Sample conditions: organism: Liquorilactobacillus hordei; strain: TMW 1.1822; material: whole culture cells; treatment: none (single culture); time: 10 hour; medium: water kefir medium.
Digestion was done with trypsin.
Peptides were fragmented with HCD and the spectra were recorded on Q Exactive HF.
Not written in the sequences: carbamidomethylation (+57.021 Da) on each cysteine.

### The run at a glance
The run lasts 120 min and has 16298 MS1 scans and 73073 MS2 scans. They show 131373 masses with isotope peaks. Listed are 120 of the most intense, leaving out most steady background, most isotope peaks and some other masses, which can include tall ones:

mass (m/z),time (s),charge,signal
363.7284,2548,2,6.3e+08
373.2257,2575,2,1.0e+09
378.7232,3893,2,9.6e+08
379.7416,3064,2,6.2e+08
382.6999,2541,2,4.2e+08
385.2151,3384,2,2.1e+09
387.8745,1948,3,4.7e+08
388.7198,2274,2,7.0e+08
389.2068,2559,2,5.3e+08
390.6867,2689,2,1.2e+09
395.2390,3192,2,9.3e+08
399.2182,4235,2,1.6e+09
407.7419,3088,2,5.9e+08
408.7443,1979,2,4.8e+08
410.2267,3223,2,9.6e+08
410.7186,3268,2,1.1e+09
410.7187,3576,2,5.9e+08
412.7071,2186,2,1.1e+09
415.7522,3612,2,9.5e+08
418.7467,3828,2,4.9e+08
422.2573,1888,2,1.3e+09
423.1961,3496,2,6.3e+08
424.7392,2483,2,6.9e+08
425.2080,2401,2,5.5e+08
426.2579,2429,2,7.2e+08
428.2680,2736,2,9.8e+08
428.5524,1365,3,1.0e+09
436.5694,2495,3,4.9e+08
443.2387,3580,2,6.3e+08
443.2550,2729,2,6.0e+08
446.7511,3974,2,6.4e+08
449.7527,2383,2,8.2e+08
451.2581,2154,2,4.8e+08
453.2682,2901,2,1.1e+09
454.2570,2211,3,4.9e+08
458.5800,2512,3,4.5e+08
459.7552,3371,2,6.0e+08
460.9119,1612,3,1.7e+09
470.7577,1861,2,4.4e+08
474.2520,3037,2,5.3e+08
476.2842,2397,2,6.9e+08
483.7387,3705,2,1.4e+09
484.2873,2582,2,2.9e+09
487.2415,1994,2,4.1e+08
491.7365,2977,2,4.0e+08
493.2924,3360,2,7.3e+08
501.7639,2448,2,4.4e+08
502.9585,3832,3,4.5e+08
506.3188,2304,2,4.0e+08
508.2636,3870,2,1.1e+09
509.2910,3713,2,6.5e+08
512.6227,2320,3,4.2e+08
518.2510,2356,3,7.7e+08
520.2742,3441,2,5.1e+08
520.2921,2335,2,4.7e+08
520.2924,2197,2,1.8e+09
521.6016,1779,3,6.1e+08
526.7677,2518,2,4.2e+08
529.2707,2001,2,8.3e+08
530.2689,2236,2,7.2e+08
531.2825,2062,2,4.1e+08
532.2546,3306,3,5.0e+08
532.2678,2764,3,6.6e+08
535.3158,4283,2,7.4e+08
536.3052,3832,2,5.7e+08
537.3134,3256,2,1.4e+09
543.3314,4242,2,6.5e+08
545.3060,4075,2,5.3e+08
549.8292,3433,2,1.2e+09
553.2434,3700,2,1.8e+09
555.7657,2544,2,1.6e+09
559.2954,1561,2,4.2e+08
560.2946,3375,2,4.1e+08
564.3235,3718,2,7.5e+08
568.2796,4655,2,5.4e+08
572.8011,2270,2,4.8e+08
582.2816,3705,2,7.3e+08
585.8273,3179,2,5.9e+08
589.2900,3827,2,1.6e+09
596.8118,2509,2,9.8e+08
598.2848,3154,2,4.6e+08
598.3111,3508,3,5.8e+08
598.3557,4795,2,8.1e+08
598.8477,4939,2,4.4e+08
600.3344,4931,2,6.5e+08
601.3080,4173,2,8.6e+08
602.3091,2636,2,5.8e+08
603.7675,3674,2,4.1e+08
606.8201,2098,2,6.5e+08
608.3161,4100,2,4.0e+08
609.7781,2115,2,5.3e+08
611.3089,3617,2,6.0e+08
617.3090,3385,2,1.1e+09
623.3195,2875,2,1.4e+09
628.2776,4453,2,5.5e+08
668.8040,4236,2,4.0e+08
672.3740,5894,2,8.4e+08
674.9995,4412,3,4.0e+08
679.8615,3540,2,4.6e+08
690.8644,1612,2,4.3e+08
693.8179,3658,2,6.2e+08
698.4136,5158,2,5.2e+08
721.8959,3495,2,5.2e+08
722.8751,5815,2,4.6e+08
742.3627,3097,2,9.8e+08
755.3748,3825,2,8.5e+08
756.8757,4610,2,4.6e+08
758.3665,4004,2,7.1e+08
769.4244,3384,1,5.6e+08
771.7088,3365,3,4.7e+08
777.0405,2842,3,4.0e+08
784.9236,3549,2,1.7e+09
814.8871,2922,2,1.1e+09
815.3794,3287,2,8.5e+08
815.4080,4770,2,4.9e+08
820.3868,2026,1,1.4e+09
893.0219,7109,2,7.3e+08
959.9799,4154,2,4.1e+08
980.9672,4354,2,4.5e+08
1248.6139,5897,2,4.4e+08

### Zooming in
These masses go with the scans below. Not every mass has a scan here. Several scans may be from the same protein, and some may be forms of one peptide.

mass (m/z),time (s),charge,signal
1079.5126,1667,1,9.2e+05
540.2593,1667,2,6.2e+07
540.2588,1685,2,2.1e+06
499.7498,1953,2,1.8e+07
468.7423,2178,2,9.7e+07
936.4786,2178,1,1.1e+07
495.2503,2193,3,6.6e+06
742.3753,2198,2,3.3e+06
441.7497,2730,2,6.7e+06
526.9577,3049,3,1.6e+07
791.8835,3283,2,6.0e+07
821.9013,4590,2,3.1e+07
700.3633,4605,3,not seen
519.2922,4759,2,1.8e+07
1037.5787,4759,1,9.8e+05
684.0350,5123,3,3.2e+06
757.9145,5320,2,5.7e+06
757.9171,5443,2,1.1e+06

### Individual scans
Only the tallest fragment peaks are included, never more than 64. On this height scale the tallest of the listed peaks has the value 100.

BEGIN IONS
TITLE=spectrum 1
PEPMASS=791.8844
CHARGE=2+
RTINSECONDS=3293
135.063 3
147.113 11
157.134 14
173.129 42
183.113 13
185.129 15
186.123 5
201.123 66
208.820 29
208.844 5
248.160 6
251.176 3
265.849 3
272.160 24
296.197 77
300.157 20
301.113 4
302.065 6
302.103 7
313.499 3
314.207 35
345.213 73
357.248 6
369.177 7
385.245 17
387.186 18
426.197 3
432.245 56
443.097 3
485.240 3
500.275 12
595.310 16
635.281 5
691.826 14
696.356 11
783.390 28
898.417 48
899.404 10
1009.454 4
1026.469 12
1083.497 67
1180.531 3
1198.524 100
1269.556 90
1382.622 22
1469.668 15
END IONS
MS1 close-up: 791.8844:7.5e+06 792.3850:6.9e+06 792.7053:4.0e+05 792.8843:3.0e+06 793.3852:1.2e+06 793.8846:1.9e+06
What each peak is: {"y1 +K": 147.113, "y2 +T": 248.160, "y3 +P": 345.213, "y4 +S": 432.245, "y5 +Y": 595.310, "y6 +T": 696.356, "y7 +S": 783.390, "y8 +D": 898.417, "y9 +Q": 1026.469, "y10 +G": 1083.497, "y11 +D": 1198.524, "y12 +A": 1269.556, "y12^2+": 635.281, "y13^2+ +L": 691.826, "y14 +S": 1469.668, "b2 +IS": 201.123, "b3 +L": 314.207, "b4 +A": 385.245, "b5 +D": 500.275, "y9-NH3": 1009.454, "b2-H2O": 183.113, "b3-H2O": 296.197, "a2": 173.129, "a4": 357.248, "internal LA-CO": 157.134, "internal LA": 185.129, "internal SLA": 272.160, "internal LAD": 300.157, "internal DGQ": 301.113, "internal SLAD": 387.186}
Top candidate: ISLADGQDSTYSPTK - 99%

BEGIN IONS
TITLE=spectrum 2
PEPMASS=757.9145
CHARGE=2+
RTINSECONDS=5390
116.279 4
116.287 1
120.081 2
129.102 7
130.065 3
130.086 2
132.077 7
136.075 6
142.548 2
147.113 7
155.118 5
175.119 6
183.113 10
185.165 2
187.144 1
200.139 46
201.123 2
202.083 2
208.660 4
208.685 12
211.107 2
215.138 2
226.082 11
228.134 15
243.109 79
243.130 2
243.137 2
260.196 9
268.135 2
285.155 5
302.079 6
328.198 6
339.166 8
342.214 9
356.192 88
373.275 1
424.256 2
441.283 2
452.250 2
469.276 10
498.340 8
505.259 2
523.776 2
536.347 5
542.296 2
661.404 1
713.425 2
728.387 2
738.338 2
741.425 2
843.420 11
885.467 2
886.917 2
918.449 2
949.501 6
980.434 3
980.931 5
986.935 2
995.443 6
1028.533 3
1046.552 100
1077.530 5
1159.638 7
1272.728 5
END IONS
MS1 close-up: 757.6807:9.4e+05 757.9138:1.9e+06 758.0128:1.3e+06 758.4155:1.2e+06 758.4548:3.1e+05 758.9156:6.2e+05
What each peak is: {"y1 +K": 147.113, "y5": 505.259, "y9": 949.501, "y10 +P": 1046.552, "y10^2+": 523.776, "y11 +I": 1159.638, "y12 +L": 1272.728, "b2 +NQ": 243.109, "b3 +L": 356.192, "b4 +I": 469.276, "y1-H2O": 129.102, "y1-NH3": 130.086, "y10-H2O": 1028.533, "b2-NH3": 226.082, "b3-NH3": 339.166, "b4-NH3": 452.250, "a3": 328.198, "a4": 441.283, "internal PPTFV": 542.296, "imm(F)": 120.081}
Top candidate: NQLIPPTFVSVDGK - 90%

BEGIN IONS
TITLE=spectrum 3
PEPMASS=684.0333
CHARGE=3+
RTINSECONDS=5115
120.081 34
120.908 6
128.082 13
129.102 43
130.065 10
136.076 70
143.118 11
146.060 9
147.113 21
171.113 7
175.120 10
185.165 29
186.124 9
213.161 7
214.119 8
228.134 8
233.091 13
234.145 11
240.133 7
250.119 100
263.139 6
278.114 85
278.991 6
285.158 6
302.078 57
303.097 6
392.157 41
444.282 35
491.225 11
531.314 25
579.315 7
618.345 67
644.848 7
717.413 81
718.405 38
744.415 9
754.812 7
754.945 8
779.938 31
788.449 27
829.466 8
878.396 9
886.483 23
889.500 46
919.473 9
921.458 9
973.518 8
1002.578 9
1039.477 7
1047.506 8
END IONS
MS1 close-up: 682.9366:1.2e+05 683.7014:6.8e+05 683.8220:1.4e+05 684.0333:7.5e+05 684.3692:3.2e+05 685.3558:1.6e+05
What each peak is: {"y1 +K": 147.113, "y2 +S": 234.145, "y4 +PL": 444.282, "y5 +S": 531.314, "y6 +S": 618.345, "y7 +V": 717.413, "y8 +A": 788.449, "y9 +T": 889.500, "y10 +L": 1002.578, "y14^2+": 744.415, "y15^2+ +A": 779.938, "y16^2+ +V": 829.466, "b2 +NY": 278.114, "b3 +N": 392.157, "b4 +V": 491.225, "b9": 1047.506, "y1-H2O": 129.102, "a2": 250.119, "internal VA-CO": 143.118, "internal VA": 171.113, "internal NV-CO": 186.124, "internal NV": 214.119, "internal NVA": 285.158, "imm(Y)": 136.076}
Top candidate: NYNVAVEKELTAVSSPLSK selected as M+1 - 99%

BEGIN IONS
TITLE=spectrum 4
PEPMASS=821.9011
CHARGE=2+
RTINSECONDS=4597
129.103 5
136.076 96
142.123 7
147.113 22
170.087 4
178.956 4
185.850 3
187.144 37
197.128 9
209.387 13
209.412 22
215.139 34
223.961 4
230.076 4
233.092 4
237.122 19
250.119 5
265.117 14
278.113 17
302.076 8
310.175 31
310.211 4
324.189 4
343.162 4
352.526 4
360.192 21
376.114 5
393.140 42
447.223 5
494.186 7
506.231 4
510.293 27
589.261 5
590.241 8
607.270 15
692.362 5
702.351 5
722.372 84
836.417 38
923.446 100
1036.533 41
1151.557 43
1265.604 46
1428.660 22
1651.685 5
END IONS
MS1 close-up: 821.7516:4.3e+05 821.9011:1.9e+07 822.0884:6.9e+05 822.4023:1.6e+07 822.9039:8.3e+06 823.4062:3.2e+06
What each peak is: {"y1 +K": 147.113, "y2 +Y": 310.175, "y4 +SL": 510.293, "y6 +PD": 722.372, "y7 +N": 836.417, "y8 +S": 923.446, "y9 +L": 1036.533, "y10 +D": 1151.557, "y11 +N": 1265.604, "y12 +Y": 1428.660, "b2 +LT": 215.139, "b5 +YND": 607.270, "y1-H2O": 129.103, "b2-H2O": 197.128, "b3-H2O": 360.192, "b5-H2O": 589.261, "b5-NH3": 590.241, "b6-H2O": 702.351, "a2": 187.144, "internal ND": 230.076, "internal TY-CO": 237.122, "internal YN-CO": 250.119, "internal TY": 265.117, "internal YN": 278.113, "internal NDL": 343.162, "internal YND": 393.140, "internal TYND": 494.186, "imm(Y)": 136.076}
Top candidate: LTYNDLSNPDSLYK - 99%

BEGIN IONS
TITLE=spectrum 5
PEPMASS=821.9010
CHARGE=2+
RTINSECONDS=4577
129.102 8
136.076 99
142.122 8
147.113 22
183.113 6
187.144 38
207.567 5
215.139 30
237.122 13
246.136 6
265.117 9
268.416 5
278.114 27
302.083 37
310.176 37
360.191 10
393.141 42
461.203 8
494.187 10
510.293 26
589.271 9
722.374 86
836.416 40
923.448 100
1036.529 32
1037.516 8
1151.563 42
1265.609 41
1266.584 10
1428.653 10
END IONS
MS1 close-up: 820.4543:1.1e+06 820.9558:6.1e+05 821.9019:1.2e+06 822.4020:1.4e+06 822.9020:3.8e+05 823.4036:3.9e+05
The same precursor as scan 4 and at about the same time. Shared peaks include that scan's y4, y6, y7, y8, y9, y10, y11 and y12.
What each peak is: {"y1 +K": 147.113, "y2 +Y": 310.176, "y4 +SL": 510.293, "y6 +PD": 722.374, "y7 +N": 836.416, "y8 +S": 923.448, "y9 +L": 1036.529, "y10 +D": 1151.563, "y11 +N": 1265.609, "y12 +Y": 1428.653, "b2 +LT": 215.139, "y1-H2O": 129.102, "b3-H2O": 360.191, "b5-H2O": 589.271, "a2": 187.144, "internal TY-CO": 237.122, "internal TY": 265.117, "internal YN": 278.114, "internal YND": 393.141, "internal TYND": 494.187, "imm(Y)": 136.076}
Top candidate: LTYNDLSNPDSLYK - 99%

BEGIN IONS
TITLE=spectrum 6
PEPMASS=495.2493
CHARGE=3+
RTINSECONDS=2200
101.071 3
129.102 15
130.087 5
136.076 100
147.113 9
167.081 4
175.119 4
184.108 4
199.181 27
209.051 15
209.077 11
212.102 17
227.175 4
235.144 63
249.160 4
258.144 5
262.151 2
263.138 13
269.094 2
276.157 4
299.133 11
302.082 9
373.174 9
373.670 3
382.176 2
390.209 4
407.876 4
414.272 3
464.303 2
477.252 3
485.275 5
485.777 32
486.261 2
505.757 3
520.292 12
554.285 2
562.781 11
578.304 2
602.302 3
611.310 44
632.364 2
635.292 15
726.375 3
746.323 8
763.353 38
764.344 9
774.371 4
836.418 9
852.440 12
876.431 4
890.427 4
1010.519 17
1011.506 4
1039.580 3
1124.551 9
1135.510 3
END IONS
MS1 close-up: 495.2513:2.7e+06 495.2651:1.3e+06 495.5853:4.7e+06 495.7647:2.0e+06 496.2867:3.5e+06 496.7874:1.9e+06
What each peak is: {"y1 +K": 147.113, "y2 +E": 276.157, "y5 +KEV": 632.364, "y7 +GY": 852.440, "y9 +SA": 1010.519, "y9^2+": 505.757, "y10 +N": 1124.551, "y10^2+": 562.781, "y11^2+ +P": 611.310, "y11^3+": 407.876, "b2 +VY": 263.138, "y1-H2O": 129.102, "y1-NH3": 130.087, "y2-H2O": 258.144, "y4-H2O": 486.261, "y11-H2O^2+": 602.302, "a2": 235.144, "internal PN-CO": 184.108, "internal PN": 212.102, "internal PNS": 299.133, "imm(Y)": 136.076}
Top candidate: VYPNSAGYKEVEK - 90%

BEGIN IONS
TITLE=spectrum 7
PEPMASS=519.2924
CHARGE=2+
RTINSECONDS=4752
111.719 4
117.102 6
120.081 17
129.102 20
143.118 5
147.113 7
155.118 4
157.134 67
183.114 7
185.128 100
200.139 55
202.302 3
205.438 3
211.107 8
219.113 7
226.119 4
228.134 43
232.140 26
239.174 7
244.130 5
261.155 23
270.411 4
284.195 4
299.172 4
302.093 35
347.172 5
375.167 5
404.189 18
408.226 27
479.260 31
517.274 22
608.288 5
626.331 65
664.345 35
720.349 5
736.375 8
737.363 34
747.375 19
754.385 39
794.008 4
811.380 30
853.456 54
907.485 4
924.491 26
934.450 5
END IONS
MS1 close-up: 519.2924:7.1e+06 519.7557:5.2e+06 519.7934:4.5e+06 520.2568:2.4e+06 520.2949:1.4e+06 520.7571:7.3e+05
What each peak is: {"y1 +K": 147.113, "y2 +N": 261.155, "y3 +F": 408.226, "y4 +A": 479.260, "y5 +F": 626.331, "y6 +Q": 754.385, "y7 +V": 853.456, "y8 +A": 924.491, "b2 +LA": 185.128, "b3 +V": 284.195, "y1-H2O": 129.102, "y2-NH3": 244.130, "y6-NH3": 737.363, "a2": 157.134, "internal VQ-CO": 200.139, "internal FA": 219.113, "internal VQ": 228.134, "internal AVQ": 299.172, "internal QFA": 347.172, "imm(F)": 120.081}
Top candidate: LAVQFAFNK - 99%

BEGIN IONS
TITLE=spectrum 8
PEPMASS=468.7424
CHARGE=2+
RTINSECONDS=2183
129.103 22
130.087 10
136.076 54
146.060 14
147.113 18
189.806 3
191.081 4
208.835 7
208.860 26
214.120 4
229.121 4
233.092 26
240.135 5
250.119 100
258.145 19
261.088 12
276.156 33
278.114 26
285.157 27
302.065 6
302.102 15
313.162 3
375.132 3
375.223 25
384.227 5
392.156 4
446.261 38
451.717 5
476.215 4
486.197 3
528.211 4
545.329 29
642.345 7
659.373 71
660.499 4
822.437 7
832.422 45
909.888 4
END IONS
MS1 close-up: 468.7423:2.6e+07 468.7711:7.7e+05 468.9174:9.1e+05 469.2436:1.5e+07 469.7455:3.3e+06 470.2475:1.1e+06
What each peak is: {"y1 +K": 147.113, "y2 +E": 276.156, "y3 +V": 375.223, "y4 +A": 446.261, "y5 +V": 545.329, "y6 +N": 659.373, "y7 +Y": 822.437, "b2 +NY": 278.114, "b3 +N": 392.156, "y1-H2O": 129.103, "y1-NH3": 130.087, "y2-H2O": 258.145, "y6-NH3": 642.345, "b2-NH3": 261.088, "b3-NH3": 375.132, "a2": 250.119, "internal NV": 214.120, "internal VE": 229.121, "internal NVA": 285.157, "internal NVAV": 384.227, "imm(Y)": 136.076}
Top candidate: NYNVAVEK - 99%

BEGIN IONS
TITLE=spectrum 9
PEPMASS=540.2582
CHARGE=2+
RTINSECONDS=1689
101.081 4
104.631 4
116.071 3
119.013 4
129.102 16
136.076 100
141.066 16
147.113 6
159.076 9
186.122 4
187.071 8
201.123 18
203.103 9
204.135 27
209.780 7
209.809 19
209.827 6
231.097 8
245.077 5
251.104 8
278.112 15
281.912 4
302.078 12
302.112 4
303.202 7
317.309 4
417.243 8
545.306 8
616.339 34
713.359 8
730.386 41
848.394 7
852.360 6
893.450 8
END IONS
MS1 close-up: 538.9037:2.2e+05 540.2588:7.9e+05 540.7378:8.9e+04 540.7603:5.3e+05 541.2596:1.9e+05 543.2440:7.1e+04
What each peak is: {"y1 +K": 147.113, "y2 +G": 204.135, "y3 +V": 303.202, "y4 +N": 417.243, "y5 +Q": 545.306, "y6 +A": 616.339, "y7 +N": 730.386, "y8 +Y": 893.450, "b2 +AD": 187.071, "y1-H2O": 129.102, "y2-H2O": 186.122, "y7-NH3": 713.359, "a2": 159.076, "internal YN": 278.112, "imm(Y)": 136.076}
Top candidate: ADYNAQNVGK - 99%

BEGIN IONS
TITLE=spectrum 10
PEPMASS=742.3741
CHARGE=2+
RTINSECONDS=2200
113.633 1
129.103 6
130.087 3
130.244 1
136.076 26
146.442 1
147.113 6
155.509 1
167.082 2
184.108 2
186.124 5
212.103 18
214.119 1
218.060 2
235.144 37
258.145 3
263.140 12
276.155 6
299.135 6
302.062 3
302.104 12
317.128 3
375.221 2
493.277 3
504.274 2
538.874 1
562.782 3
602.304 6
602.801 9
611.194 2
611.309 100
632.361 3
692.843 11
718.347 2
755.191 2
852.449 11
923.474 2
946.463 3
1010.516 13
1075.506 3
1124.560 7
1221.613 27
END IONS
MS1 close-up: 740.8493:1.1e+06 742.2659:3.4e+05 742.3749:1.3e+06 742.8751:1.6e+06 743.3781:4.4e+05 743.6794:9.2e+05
Same neutral mass as scan 6, in a different charge state and at about the same time. Shared peaks include scan 6's y1, y2, y5, y7, y9, y10, y10^2+ and y11^2+.
What each peak is: {"y1 +K": 147.113, "y2 +E": 276.155, "y3 +V": 375.221, "y5 +KE": 632.361, "y7 +GY": 852.449, "y8 +A": 923.474, "y9 +S": 1010.516, "y10 +N": 1124.560, "y10^2+": 562.782, "y11 +P": 1221.613, "y11^2+": 611.309, "y12^2+ +Y": 692.843, "b2 +VY": 263.140, "y1-H2O": 129.103, "y1-NH3": 130.087, "y2-H2O": 258.145, "y11-H2O^2+": 602.304, "y11-NH3^2+": 602.801, "a2": 235.144, "internal PN-CO": 184.108, "internal PN": 212.103, "internal PNS": 299.135, "imm(Y)": 136.076}
Top candidate: VYPNSAGYKEVEK - 99%

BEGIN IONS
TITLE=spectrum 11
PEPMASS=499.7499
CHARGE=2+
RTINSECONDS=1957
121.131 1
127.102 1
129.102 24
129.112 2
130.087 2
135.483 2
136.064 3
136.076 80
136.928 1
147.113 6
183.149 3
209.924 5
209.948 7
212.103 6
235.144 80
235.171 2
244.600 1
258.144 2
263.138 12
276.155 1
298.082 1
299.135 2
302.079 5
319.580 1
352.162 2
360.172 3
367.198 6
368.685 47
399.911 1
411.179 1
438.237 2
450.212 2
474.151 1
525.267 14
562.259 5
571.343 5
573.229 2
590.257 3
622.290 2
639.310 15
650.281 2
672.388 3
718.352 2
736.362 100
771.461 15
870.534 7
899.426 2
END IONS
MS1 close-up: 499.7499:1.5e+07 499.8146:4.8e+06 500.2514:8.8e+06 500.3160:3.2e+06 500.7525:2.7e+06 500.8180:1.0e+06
Against scan 6, this peptide measures about 485.24 Da lighter. Recurring here: scan 6's b2 and y1. Shifted by that mass, divided by the ion's charge: scan 6's y7 to 367.198 (y3 here), y9 to 525.267 (y5 here), y10 to 639.310 (y6 here), y11^2+ to 368.685 (y7^2+ here).
What each peak is: {"y1 +K": 147.113, "y3 +GY": 367.198, "y4 +A": 438.237, "y5 +S": 525.267, "y6 +N": 639.310, "y7 +P": 736.362, "y7^2+": 368.685, "y8 +Y": 899.426, "y8^2+": 450.212, "b2 +VY": 263.138, "y1-H2O": 129.102, "y1-NH3": 130.087, "y7-H2O": 718.352, "y7-NH3^2+": 360.172, "a2": 235.144, "internal PN": 212.103, "internal PNS": 299.135, "internal PNSAGY": 590.257, "imm(Y)": 136.076}
Top candidate: VYPNSAGYK - 99%
Further peaks fit a co-eluting peptide: KVVTPVVEK (2+, m/z 499.82): y2 276.155, y5 571.343, y6 672.388, y7 771.461, y8 870.534

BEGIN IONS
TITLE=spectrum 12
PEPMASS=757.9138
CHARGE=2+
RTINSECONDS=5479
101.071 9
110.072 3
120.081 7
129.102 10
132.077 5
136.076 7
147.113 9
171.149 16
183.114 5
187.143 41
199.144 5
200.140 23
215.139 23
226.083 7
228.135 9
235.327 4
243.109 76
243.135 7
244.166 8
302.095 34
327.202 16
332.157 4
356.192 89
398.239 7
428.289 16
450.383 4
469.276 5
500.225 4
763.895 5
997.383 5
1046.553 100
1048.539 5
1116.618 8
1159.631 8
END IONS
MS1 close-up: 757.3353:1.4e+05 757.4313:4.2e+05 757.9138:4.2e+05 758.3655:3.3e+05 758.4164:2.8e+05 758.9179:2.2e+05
The same precursor as scan 2. The peaks in common include scan 2's b2, b3, b4, y1, y10 and y11.
What each peak is: {"y1 +K": 147.113, "y10": 1046.553, "y11 +I": 1159.631, "b2 +NQ": 243.109, "b3 +L": 356.192, "b4 +I": 469.276, "y1-H2O": 129.102, "b2-NH3": 226.083, "imm(Q)": 101.071, "imm(F)": 120.081}
Top candidate: NQLIPPTFVSVDGK - 90%

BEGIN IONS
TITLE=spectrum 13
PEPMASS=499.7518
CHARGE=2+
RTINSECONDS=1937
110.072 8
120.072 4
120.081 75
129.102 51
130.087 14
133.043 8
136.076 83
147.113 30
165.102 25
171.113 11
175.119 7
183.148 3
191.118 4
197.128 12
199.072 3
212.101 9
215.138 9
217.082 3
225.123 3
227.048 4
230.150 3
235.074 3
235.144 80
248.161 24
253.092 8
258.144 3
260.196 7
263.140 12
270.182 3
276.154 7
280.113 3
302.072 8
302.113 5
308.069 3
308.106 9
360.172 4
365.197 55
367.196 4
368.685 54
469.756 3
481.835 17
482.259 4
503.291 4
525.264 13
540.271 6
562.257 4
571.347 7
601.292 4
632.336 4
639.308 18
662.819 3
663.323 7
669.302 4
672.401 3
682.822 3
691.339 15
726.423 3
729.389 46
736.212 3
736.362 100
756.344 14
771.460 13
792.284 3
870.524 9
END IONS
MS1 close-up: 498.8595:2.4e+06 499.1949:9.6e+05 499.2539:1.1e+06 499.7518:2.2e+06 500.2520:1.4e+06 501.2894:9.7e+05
The same precursor as scan 11 and at about the same time. Shared peaks include scan 11's b2, y1, y3, y5, y6, y7 and y7^2+.
What each peak is: {"y1 +K": 147.113, "y3 +GY": 367.196, "y5 +SA": 525.264, "y6 +N": 639.308, "y7 +P": 736.362, "y7^2+": 368.685, "b2 +VY": 263.140, "y1-H2O": 129.102, "y1-NH3": 130.087, "y7-NH3^2+": 360.172, "a2": 235.144, "internal PN": 212.101, "imm(Y)": 136.076}
Top candidate: VYPNSAGYK - 99%

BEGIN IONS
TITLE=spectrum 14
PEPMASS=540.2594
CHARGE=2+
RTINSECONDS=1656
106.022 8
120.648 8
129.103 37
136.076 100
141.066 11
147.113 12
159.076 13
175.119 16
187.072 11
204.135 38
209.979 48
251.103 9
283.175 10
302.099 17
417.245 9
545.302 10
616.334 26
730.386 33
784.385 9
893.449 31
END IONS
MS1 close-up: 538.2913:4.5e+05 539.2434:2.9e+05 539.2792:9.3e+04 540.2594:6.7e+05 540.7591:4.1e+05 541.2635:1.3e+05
The same precursor as scan 9. Shared peaks include that scan's b2, y1, y2, y4, y5, y7 and y8.
What each peak is: {"y1 +K": 147.113, "y2 +G": 204.135, "y4 +NV": 417.245, "y5 +Q": 545.302, "y7 +NA": 730.386, "y8 +Y": 893.449, "b2 +AD": 187.072, "y1-H2O": 129.103, "a2": 159.076, "imm(Y)": 136.076}
Top candidate: ADYNAQNVGK - 99%

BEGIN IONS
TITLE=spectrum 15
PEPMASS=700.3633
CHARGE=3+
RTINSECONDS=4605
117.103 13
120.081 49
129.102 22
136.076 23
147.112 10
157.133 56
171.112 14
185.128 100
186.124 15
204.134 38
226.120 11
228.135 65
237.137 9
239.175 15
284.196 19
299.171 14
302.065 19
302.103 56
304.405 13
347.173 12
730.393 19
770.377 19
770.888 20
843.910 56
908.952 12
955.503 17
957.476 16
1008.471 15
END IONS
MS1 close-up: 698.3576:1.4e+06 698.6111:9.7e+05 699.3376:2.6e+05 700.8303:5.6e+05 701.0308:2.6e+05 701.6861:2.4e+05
What each peak is: {"y1 +K": 147.112, "y2 +G": 204.134, "y7": 730.393, "y9 +DY": 1008.471, "y14^2+": 770.377, "y15^2+ +F": 843.910, "y17^2+ +VQ": 957.476, "b2 +LA": 185.128, "b3 +V": 284.196, "y1-H2O": 129.102, "y2-H2O": 186.124, "a2": 157.133, "internal AV": 171.112, "internal VQ": 228.135, "internal AVQ": 299.171, "internal QFA": 347.173, "imm(F)": 120.081, "imm(Y)": 136.076}
Top candidate: LAVQFAFNKADYNAQNVGK selected as M+1 - 90%

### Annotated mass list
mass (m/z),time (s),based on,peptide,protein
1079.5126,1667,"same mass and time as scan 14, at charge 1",ADYNAQNVGK,Peptide-binding protein (A0A3S6QP48)
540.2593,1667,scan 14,ADYNAQNVGK,Peptide-binding protein (A0A3S6QP48)
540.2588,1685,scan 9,ADYNAQNVGK,Peptide-binding protein (A0A3S6QP48)
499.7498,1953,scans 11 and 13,VYPNSAGYK,Peptide-binding protein (A0A3S6QP48)
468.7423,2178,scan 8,NYNVAVEK,Peptide-binding protein (A0A3S6QP48)
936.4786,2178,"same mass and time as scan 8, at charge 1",NYNVAVEK,Peptide-binding protein (A0A3S6QP48)
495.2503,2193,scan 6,VYPNSAGYKEVEK,Peptide-binding protein (A0A3S6QP48)
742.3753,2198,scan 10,VYPNSAGYKEVEK,Peptide-binding protein (A0A3S6QP48)
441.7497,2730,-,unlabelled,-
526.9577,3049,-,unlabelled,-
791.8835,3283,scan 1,ISLADGQDSTYSPTK,Peptide-binding protein (A0A3S6QP48)
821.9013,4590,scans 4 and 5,LTYNDLSNPDSLYK,Peptide-binding protein (A0A3S6QP48)
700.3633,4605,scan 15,LAVQFAFNKADYNAQNVGK selected as M+1,Peptide-binding protein (A0A3S6QP48)
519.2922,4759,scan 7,LAVQFAFNK,Peptide-binding protein (A0A3S6QP48)
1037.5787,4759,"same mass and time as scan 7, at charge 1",LAVQFAFNK,Peptide-binding protein (A0A3S6QP48)
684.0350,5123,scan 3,NYNVAVEKELTAVSSPLSK selected as M+1,Peptide-binding protein (A0A3S6QP48)
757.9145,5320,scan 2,NQLIPPTFVSVDGK,Peptide-binding protein (A0A3S6QP48)
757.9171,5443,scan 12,NQLIPPTFVSVDGK,Peptide-binding protein (A0A3S6QP48)

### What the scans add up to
- Scans 1, 2, 3, 4, 5, 6, 7, 8, 9, 10, 11, 12, 13, 14 and 15: 10 peptides of Peptide-binding protein (BSQ49_05390, A0A3S6QP48, Liquorilactobacillus hordei). These scans cover residues 252-265, 277-289, 341-359 and 368-415 of its 653 residues.